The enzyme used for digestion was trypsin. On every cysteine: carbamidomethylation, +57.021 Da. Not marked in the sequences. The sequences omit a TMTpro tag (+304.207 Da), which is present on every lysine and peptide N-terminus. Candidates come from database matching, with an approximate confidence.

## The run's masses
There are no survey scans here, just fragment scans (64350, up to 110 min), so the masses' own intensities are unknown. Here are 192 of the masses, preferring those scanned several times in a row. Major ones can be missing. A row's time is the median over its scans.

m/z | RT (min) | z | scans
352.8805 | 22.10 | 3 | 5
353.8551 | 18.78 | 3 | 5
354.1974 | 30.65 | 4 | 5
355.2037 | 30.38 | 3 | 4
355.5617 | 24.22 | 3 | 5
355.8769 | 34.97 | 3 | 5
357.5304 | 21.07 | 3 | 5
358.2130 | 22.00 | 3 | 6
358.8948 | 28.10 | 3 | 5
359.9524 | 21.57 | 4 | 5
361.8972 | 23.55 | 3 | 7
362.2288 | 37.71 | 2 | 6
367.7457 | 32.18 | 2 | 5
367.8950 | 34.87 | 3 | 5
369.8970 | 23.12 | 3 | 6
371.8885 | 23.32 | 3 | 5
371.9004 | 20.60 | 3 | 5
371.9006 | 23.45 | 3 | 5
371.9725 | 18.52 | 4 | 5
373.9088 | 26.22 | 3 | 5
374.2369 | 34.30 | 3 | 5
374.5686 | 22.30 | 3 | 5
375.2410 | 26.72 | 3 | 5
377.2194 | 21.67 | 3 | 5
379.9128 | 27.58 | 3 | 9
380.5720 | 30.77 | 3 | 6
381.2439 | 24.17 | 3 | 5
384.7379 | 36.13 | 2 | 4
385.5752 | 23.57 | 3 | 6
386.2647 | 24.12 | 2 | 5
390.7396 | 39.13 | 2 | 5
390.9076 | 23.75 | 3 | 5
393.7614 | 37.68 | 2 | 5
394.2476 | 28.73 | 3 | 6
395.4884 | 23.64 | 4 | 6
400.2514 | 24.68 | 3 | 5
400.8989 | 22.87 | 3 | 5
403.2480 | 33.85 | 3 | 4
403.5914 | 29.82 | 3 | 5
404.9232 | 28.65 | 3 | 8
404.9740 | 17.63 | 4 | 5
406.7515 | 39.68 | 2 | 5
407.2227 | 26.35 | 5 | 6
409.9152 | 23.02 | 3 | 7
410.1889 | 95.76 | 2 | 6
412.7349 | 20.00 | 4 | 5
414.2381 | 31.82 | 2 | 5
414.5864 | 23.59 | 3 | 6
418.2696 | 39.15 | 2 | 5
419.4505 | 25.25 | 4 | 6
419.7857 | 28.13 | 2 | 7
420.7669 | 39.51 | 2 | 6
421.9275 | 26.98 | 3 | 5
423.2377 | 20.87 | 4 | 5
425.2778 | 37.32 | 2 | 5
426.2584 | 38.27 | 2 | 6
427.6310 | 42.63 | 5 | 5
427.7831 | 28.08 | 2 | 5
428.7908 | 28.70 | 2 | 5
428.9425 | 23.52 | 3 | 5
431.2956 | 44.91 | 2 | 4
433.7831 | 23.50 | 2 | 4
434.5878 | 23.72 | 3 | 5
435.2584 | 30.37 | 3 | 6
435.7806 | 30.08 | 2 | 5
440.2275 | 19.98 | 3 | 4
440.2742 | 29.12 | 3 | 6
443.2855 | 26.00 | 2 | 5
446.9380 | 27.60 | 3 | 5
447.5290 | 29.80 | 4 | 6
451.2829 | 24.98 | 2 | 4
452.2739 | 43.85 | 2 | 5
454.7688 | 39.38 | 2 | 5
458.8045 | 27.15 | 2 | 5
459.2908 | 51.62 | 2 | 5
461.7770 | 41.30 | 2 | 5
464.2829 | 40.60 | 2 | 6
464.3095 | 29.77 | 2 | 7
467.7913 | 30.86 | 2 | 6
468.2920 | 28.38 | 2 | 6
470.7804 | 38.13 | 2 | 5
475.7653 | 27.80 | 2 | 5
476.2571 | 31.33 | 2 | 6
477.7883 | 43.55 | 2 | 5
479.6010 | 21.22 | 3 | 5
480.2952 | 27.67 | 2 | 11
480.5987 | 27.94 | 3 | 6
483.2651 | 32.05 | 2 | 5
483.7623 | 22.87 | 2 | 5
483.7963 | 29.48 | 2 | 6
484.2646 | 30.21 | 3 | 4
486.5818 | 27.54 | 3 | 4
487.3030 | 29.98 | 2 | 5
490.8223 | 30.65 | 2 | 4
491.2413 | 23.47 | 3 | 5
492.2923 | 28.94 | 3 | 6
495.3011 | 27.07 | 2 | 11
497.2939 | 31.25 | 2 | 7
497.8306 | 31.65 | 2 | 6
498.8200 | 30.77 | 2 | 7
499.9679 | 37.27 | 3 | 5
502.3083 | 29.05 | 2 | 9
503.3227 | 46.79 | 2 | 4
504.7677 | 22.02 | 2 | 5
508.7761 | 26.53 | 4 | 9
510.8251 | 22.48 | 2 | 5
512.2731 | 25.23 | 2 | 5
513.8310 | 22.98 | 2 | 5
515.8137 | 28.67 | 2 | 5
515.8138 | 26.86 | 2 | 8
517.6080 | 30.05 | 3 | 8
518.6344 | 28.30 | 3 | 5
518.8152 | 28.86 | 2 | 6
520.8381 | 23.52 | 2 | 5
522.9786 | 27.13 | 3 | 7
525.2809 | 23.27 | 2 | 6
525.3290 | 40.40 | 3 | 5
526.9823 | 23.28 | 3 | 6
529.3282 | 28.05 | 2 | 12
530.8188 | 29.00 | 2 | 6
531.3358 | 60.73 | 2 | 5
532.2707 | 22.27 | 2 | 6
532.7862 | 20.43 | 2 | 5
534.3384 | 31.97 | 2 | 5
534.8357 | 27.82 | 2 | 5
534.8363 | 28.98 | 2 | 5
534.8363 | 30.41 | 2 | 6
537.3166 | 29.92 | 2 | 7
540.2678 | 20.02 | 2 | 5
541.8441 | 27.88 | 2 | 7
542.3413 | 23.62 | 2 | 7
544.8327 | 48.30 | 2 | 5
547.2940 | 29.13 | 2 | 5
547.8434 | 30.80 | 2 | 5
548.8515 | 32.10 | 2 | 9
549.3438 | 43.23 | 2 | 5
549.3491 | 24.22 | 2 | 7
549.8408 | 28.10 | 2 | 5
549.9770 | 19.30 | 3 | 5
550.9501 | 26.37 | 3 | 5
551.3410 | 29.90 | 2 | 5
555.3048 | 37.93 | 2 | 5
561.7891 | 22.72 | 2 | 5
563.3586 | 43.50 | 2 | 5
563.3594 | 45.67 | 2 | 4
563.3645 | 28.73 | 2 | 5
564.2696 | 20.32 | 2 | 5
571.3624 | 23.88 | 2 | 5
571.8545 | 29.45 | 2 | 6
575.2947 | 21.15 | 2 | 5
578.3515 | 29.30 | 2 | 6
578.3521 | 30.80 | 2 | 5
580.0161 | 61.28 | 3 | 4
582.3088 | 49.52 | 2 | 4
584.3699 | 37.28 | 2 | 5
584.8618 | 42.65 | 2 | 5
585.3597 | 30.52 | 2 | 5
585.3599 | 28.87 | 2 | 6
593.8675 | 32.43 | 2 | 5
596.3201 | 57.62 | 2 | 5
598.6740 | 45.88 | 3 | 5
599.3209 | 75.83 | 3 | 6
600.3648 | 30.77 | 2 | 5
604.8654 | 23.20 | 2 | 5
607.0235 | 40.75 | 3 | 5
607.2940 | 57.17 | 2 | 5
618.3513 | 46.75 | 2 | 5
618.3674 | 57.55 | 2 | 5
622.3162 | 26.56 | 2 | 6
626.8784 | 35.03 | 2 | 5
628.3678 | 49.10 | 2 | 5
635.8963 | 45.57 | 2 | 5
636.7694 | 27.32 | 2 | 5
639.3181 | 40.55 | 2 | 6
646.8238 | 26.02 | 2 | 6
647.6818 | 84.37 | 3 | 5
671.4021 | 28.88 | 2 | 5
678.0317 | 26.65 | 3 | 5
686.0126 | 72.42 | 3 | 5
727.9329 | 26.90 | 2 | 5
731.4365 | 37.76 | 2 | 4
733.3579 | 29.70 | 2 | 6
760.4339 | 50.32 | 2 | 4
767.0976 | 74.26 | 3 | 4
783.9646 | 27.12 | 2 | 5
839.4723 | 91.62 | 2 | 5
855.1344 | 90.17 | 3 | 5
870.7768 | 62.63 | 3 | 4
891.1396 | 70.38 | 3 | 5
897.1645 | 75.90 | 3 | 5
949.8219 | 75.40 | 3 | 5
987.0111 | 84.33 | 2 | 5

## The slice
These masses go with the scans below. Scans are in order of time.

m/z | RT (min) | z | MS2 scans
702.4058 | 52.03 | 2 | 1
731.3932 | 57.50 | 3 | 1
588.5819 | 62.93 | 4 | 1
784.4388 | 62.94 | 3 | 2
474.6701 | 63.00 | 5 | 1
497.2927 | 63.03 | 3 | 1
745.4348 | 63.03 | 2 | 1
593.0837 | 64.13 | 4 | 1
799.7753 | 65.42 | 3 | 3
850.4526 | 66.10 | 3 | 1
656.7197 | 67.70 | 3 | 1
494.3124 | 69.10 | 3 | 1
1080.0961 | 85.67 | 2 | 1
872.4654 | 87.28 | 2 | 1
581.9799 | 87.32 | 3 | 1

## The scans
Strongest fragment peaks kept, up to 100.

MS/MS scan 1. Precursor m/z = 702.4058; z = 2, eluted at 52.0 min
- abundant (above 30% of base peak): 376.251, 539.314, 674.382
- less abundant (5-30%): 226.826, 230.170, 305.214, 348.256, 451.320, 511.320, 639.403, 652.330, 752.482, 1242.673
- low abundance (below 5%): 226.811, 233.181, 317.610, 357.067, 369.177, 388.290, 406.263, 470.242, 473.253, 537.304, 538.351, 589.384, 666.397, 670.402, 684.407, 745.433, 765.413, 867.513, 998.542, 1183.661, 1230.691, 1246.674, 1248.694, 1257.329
Putative IDs:
- TMN(+0.98)ITSK (prob. 99%)
Annotated peaks: tag ion = 305.214, b1 = 406.263, y1 = 451.320, b2 = 537.304, y2 = 538.351, y3 = 639.403, b3 = 652.330, y4 = 752.482, b4 = 765.413, y5 = 867.513, y6 = 998.542

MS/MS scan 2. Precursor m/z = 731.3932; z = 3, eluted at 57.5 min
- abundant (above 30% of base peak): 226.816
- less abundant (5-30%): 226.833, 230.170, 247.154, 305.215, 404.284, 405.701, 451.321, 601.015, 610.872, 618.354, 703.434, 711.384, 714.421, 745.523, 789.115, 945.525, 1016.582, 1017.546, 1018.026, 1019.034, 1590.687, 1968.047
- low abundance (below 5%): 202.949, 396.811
Putative IDs: unassigned

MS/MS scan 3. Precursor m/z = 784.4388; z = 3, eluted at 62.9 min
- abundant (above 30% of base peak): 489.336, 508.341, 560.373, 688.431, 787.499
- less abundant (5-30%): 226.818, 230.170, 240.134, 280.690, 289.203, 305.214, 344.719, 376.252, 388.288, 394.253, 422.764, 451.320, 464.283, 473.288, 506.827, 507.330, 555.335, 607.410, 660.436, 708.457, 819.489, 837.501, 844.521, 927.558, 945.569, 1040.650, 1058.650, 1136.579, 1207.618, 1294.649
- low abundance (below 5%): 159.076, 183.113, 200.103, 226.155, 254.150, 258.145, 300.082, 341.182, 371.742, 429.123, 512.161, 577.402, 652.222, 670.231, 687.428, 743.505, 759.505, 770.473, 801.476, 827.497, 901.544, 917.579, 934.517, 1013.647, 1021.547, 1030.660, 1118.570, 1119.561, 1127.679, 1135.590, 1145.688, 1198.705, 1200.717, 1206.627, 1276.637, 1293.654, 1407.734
Putative IDs:
- AIAQVGTISANSD(-18.01)ETVGK (prob. 60%)
- AIAQVGTISANSDE(-18.01)TVGK (prob. 15%)
- AIAQVGTISANS(-18.01)DETVGK (prob. 10%)
Positional isomers that this scan does not fully resolve.
Annotated peaks (top candidate): internal-GT = 159.076, internal-AQ = 200.103, internal-VGT-H2O = 240.134, internal-VGT = 258.145, tag ion = 305.214, b1 = 376.252, y1 = 451.320, b2 = 489.336, y2 = 508.341, b3 = 560.373, y3 = 607.410, a4 = 660.436, b4 = 688.431, y4 = 708.457, a5 = 759.505, b5-NH3 = 770.473, b5 = 787.499, y5-H2O = 819.489, b6-NH3 = 827.497, y5 = 837.501, b6 = 844.521, a7 = 917.579, b7-H2O = 927.558, y6 = 934.517, b7 = 945.569, y7 = 1021.547, a8 = 1030.660, b8-H2O = 1040.650, b8 = 1058.650, y8-NH3 = 1118.570, b9-H2O = 1127.679, y8 = 1135.590, b9 = 1145.688, b10-H2O = 1198.705, y9 = 1206.627, y10-NH3 = 1276.637, y10 = 1293.654

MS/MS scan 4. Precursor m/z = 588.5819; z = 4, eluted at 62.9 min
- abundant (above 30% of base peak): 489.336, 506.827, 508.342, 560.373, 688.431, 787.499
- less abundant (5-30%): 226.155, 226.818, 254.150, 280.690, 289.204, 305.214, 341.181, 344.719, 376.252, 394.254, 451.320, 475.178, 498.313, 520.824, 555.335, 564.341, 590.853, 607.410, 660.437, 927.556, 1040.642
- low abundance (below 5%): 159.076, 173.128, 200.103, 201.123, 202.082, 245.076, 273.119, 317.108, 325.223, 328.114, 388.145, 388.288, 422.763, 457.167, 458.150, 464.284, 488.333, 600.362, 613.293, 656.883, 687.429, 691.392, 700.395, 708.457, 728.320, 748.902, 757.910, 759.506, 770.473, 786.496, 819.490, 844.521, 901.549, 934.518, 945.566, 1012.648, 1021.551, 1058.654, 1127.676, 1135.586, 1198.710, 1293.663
Putative IDs: no reliable match

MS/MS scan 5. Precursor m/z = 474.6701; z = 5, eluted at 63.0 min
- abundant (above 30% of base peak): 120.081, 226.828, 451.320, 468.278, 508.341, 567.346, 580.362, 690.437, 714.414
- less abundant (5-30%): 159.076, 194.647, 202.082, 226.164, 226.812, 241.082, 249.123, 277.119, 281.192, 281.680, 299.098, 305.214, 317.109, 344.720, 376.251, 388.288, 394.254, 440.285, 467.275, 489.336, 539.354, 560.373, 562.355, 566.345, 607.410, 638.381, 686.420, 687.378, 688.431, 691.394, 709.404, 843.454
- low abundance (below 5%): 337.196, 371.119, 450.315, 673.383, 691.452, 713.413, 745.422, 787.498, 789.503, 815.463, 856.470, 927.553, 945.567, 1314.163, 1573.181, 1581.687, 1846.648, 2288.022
Putative IDs:
- AIAQVGTISANSDETVGK (prob. 99%)
Annotated peaks: y1++ = 226.164, internal-NSD-H2O = 299.098, tag ion = 305.214, internal-NSD = 317.109, b1 = 376.251, y1 = 451.320, b2 = 489.336, y2 = 508.341, b3 = 560.373, y3 = 607.410, b4 = 688.431, b5 = 787.498, b7-H2O = 927.553, b7 = 945.567

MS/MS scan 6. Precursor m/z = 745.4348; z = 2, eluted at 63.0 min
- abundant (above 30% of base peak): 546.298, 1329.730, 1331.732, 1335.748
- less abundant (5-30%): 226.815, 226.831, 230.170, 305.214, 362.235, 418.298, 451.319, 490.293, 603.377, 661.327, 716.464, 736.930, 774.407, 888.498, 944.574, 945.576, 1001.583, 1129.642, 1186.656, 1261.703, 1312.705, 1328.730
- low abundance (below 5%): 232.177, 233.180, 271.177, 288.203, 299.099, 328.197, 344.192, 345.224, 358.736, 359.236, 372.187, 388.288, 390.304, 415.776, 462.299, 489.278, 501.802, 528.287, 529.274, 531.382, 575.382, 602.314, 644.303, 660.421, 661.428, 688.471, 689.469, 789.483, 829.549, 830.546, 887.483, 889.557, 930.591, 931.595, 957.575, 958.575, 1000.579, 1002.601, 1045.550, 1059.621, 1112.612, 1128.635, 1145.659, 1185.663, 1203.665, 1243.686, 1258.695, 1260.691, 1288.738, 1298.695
Putative IDs:
- GQLILDGGSGIR (prob. 99%)
Annotated peaks: y2-NH3 = 271.177, y2 = 288.203, tag ion = 305.214, y3-NH3 = 328.197, y3 = 345.224, b1 = 362.235, a2 = 462.299, y5 = 489.278, b2 = 490.293, y6-H2O = 528.287, y6-NH3 = 529.274, y6 = 546.298, a3 = 575.382, b3 = 603.377, y7-NH3 = 644.303, y7 = 661.327, a4 = 688.471, b4 = 716.464, parent-NH3++ = 736.930, y8 = 774.407, b5 = 829.549, b5 isotope = 830.546, y9 = 887.483, b6 = 944.574, y10 = 1000.579, b7 = 1001.583, y11 = 1128.635, b9 = 1145.659

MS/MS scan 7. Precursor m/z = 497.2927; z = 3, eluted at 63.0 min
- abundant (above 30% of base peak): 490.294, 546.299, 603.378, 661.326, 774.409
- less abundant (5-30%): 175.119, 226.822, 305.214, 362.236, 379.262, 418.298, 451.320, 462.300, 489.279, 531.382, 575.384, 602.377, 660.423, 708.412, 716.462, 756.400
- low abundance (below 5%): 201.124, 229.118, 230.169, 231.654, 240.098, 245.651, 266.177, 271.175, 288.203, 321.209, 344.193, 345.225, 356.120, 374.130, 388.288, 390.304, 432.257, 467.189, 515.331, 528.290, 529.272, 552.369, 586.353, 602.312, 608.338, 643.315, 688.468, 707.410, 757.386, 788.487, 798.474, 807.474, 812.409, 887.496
The same neutral mass as scan 6, in a different charge state and at about the same time. Shared peaks include that scan's b4, y2, y3, y5, y6, y7, y8 and y9.
Putative IDs:
- GQLILDGGSGIR (prob. 99%)
Annotated peaks: y1 = 175.119, internal-LD-CO = 201.124, internal-LD = 229.118, y2-NH3 = 271.175, y2 = 288.203, tag ion = 305.214, y3 = 345.225, b1 = 362.236, y4 = 432.257, a2 = 462.300, y5 = 489.279, b2 = 490.294, y6-H2O = 528.290, y6-NH3 = 529.272, y6 = 546.299, a3 = 575.384, b3-NH3 = 586.353, b3 = 603.378, y7-H2O = 643.315, y7 = 661.326, a4 = 688.468, b4 = 716.462, y8-H2O = 756.400, y8-NH3 = 757.386, y8 = 774.409, y9 = 887.496

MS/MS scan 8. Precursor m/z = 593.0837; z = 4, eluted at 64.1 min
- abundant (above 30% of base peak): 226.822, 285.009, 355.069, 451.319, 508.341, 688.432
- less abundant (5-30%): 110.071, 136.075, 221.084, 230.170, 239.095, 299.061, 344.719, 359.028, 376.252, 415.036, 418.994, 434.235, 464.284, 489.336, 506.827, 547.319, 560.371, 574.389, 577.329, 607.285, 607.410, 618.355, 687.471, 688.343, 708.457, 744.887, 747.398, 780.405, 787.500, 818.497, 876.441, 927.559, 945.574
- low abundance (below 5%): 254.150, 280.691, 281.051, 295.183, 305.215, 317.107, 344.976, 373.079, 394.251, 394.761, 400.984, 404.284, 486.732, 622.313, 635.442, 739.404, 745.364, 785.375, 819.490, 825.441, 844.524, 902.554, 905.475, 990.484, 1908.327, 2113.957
Same neutral mass as scan 5, at another charge. Recurring here: scan 5's b2, b3, b4, b5, b7, y1, y2 and y3.
Putative IDs:
- AIAQVGTISANSDETVGK (prob. 99%)
Annotated peaks: tag ion = 305.215, internal-NSD = 317.107, b1 = 376.252, y1 = 451.319, b2 = 489.336, y2 = 508.341, b3 = 560.371, y3 = 607.410, b4 = 688.432, y4 = 708.457, b5 = 787.500, y5-H2O = 819.490, b6 = 844.524, y15++ = 905.475, b7-H2O = 927.559, b7 = 945.574

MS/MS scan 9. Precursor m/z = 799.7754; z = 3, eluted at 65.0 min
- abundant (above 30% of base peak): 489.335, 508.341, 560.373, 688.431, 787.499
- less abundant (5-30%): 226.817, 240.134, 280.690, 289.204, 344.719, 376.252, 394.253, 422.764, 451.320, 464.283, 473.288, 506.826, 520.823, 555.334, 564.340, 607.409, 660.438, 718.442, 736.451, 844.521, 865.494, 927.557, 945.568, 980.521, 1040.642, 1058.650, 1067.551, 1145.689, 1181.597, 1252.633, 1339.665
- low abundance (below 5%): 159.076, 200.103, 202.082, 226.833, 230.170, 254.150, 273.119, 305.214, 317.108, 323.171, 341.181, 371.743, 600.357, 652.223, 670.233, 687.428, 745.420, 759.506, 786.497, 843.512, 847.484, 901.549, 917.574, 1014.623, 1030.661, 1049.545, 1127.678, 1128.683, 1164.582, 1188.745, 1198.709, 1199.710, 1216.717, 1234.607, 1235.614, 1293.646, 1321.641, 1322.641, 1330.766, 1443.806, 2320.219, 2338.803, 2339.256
Against scan 5, this peptide measures about 27.99 Da heavier. Recurring here: scan 5's b2, b3, b4, b5, b7, y1, y2 and y3.
Putative IDs:
- AIAQVGTISANSDET(+27.99)VGK (prob. 90%)
Annotated peaks: internal-GT = 159.076, internal-AQ = 200.103, internal-NS = 202.082, internal-SAN = 273.119, tag ion = 305.214, internal-NSD = 317.108, b1 = 376.252, y1 = 451.320, b2 = 489.335, y2 = 508.341, b3 = 560.373, y3 = 607.409, a4 = 660.438, b4 = 688.431, y4-H2O = 718.442, y4 = 736.451, a5 = 759.506, b5 = 787.499, b6 = 844.521, y5-H2O = 847.484, y5 = 865.494, a7 = 917.574, b7-H2O = 927.557, b7 = 945.568, y6 = 980.521, a8 = 1030.661, b8-H2O = 1040.642, y7-H2O = 1049.545, b8 = 1058.650, y7 = 1067.551, b9-H2O = 1127.678, b9-H2O isotope = 1128.683, b9 = 1145.689, y8 = 1181.597, b10-H2O = 1198.709, b10-H2O isotope = 1199.710, b10 = 1216.717, y9-NH3 = 1235.614, y9 = 1252.633, y10-NH3 = 1322.641, b11 = 1330.766, y10 = 1339.665

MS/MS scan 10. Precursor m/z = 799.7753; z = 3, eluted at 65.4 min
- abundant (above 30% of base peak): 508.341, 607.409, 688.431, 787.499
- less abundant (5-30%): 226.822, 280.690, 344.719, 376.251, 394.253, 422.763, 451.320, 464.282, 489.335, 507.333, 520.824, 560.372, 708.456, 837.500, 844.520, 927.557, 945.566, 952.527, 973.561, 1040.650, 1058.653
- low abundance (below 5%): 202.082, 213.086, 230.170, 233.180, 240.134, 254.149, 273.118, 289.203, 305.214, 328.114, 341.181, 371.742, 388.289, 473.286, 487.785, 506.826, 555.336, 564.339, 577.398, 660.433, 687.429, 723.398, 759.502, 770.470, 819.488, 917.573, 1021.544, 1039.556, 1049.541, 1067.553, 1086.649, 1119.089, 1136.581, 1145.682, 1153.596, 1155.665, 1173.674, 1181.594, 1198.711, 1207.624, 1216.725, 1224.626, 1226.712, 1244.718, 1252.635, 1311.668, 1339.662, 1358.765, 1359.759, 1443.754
The same precursor as scan 9 and at about the same time. A modification may sit on another residue here, which would move the fragments between the two sites. Shared peaks include scan 9's b5, b6, b7, b8, y1, y2, y3 and y10.
Putative IDs:
- AIAQVGTIS(+27.99)ANSDETVGK (prob. 80%)
- AIAQVGTISANS(+27.99)DETVGK (prob. 5%)
Positional isomers that this scan does not fully resolve.
Annotated peaks (top candidate): internal-NS = 202.082, internal-ANS = 273.118, tag ion = 305.214, b1 = 376.251, y1 = 451.320, b2 = 489.335, y2 = 508.341, b3 = 560.372, y3 = 607.409, a4 = 660.433, b4 = 688.431, y4 = 708.456, a5 = 759.502, b5-NH3 = 770.470, b5 = 787.499, y5-H2O = 819.488, y5 = 837.500, b6 = 844.520, a7 = 917.573, b7-H2O = 927.557, b7 = 945.566, y6 = 952.527, y7-H2O = 1021.544, y7 = 1039.556, b8-H2O = 1040.650, b8 = 1058.653, y8-NH3 = 1136.581, a9 = 1145.682, y8 = 1153.596, b9-H2O = 1155.665, b9 = 1173.674, a10 = 1216.725, y9 = 1224.626, b10-H2O = 1226.712, b10 = 1244.718, y10 = 1339.662, b11 = 1358.765, b11 isotope = 1359.759

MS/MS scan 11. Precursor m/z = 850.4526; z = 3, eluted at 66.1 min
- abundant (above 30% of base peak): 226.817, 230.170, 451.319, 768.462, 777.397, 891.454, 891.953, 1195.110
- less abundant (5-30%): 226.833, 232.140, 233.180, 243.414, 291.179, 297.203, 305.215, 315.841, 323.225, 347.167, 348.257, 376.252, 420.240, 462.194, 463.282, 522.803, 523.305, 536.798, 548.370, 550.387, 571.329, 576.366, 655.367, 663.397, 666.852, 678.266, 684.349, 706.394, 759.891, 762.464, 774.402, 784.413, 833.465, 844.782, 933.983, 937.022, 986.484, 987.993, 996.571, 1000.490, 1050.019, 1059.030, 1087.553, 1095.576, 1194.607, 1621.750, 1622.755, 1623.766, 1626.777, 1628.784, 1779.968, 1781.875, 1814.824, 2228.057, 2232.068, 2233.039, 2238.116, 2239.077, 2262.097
Putative IDs:
- ASLSVYNNREDIDSMVK (prob. 99%)
Annotated peaks: tag ion = 305.215, a1 = 348.257, b1 = 376.252, y1 = 451.319, b2 = 463.282, a3 = 548.370, y2 = 550.387, b3 = 576.366, b9++ = 655.367, b4 = 663.397, b5 = 762.464, y4 = 768.462, b11++ = 777.397, parent-NH3+++ = 844.782, b13++ = 891.454, b13++ isotope = 891.953, y6 = 996.571, b15++ = 1000.490, b16++ = 1050.019, y16++ = 1087.553, b13 = 1781.875

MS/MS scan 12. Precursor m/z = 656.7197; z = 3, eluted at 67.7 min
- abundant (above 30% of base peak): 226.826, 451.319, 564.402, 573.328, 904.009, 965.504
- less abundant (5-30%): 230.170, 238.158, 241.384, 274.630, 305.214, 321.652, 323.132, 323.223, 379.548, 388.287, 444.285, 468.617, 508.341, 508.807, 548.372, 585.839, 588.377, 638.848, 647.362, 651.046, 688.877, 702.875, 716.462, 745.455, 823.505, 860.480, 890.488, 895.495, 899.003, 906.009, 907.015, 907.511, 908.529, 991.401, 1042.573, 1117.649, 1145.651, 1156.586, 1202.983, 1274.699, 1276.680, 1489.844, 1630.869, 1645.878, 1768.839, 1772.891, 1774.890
Putative IDs:
- RALEIEEMQLK (prob. 99%)
Annotated peaks: tag ion = 305.214, b3++ = 323.223, b5++ = 444.285, y1 = 451.319, b6++ = 508.807, y2 = 564.402, b7++ = 573.328, b8++ = 638.848, parent-NH3+++ = 651.046, b9++ = 702.875, y4 = 823.505, a7 = 1117.649, b7 = 1145.651, b8 = 1276.680

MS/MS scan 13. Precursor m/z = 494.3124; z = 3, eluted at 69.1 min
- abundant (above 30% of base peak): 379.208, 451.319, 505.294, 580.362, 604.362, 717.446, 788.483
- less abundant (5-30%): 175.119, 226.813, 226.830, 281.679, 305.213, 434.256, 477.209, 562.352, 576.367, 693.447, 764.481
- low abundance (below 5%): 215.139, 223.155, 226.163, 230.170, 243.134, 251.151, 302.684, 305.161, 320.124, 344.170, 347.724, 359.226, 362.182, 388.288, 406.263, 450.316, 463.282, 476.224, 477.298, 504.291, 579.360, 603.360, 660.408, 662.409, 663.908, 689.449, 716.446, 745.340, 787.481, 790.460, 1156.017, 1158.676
Putative IDs:
- EAVLALEK (prob. 99%)
Annotated peaks: internal-LE-CO = 215.139, y1++ = 226.163, internal-LE = 243.134, y2-H2O++ = 281.679, tag ion = 305.213, a1 = 406.263, b1 = 434.256, y1 = 451.319, a2 = 477.298, b2 = 505.294, y2-H2O = 562.352, a3 = 576.367, y2 = 580.362, b3 = 604.362, a4 = 689.449, y3 = 693.447, b4 = 717.446, y4 = 764.481, b5 = 788.483

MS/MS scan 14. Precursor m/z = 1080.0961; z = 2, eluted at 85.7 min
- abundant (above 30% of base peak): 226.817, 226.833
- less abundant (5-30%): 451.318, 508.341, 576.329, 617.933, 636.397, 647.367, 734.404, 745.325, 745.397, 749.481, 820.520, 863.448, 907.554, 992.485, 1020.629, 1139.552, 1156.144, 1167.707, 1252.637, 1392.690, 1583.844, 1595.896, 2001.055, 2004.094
Putative IDs:
- GVDASEEFLSALQGK (prob. 99%)
Annotated peaks: y1 = 451.318, y2 = 508.341, b3 = 576.329, y3 = 636.397, b4 = 647.367, b5 = 734.404, y4 = 749.481, y5 = 820.520, b6 = 863.448, y6 = 907.554, b7 = 992.485, y7 = 1020.629, b8 = 1139.552, y8 = 1167.707, b9 = 1252.637, b11-H2O = 1392.690, y12 = 1583.844

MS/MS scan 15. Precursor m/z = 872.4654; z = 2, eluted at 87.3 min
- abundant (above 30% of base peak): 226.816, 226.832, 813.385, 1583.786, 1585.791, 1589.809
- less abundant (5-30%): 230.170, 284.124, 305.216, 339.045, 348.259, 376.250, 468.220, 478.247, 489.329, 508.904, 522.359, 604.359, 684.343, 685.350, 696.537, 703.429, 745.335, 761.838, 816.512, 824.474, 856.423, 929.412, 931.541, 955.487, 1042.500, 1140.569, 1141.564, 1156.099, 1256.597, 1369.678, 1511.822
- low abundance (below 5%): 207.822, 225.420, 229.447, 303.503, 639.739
Putative IDs:
- AIDVLDEAGAYFR (prob. 99%)
Annotated peaks: tag ion = 305.216, a1 = 348.259, b1 = 376.250, y3-NH3 = 468.220, b2 = 489.329, b3 = 604.359, y6 = 684.343, b4 = 703.429, y7 = 813.385, b5 = 816.512, b6 = 931.541, y10 = 1140.569

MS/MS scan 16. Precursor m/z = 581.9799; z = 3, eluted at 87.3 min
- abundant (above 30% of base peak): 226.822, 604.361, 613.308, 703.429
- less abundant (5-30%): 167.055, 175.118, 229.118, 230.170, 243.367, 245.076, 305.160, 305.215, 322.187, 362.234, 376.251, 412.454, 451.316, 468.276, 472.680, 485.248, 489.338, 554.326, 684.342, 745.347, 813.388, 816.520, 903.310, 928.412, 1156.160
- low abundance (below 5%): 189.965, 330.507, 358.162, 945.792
Same neutral mass as scan 15, in a different charge state and at about the same time. The peaks in common include scan 15's b1, b2, b3, b4, b5, y6 and y7.
Putative IDs:
- AIDVLDEAGAYFR (prob. 99%)
Annotated peaks: y1 = 175.118, internal-ID = 229.118, internal-DE = 245.076, y2-NH3 = 305.160, tag ion = 305.215, y2 = 322.187, internal-LDE = 358.162, b1 = 376.251, y3 = 485.248, b2 = 489.338, b3 = 604.361, y5 = 613.308, y6 = 684.342, b4 = 703.429, y7 = 813.388, b5 = 816.520, y8 = 928.412

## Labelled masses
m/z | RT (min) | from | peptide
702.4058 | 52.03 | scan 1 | TMN(+0.98)ITSK
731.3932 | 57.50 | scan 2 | no label
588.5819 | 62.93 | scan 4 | no label
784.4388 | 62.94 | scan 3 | AIAQVGTISANSD(-18.01)ETVGK (site uncertain)
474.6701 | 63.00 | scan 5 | AIAQVGTISANSDETVGK
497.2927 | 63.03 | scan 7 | GQLILDGGSGIR
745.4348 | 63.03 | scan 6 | GQLILDGGSGIR
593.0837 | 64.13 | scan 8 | AIAQVGTISANSDETVGK
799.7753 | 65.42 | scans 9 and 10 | AIAQVGTISANSDET(+27.99)VGK
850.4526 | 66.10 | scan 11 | ASLSVYNNREDIDSMVK
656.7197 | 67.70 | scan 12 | RALEIEEMQLK
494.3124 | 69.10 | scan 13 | EAVLALEK
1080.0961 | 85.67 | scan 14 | GVDASEEFLSALQGK
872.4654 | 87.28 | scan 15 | AIDVLDEAGAYFR
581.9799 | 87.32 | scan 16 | AIDVLDEAGAYFR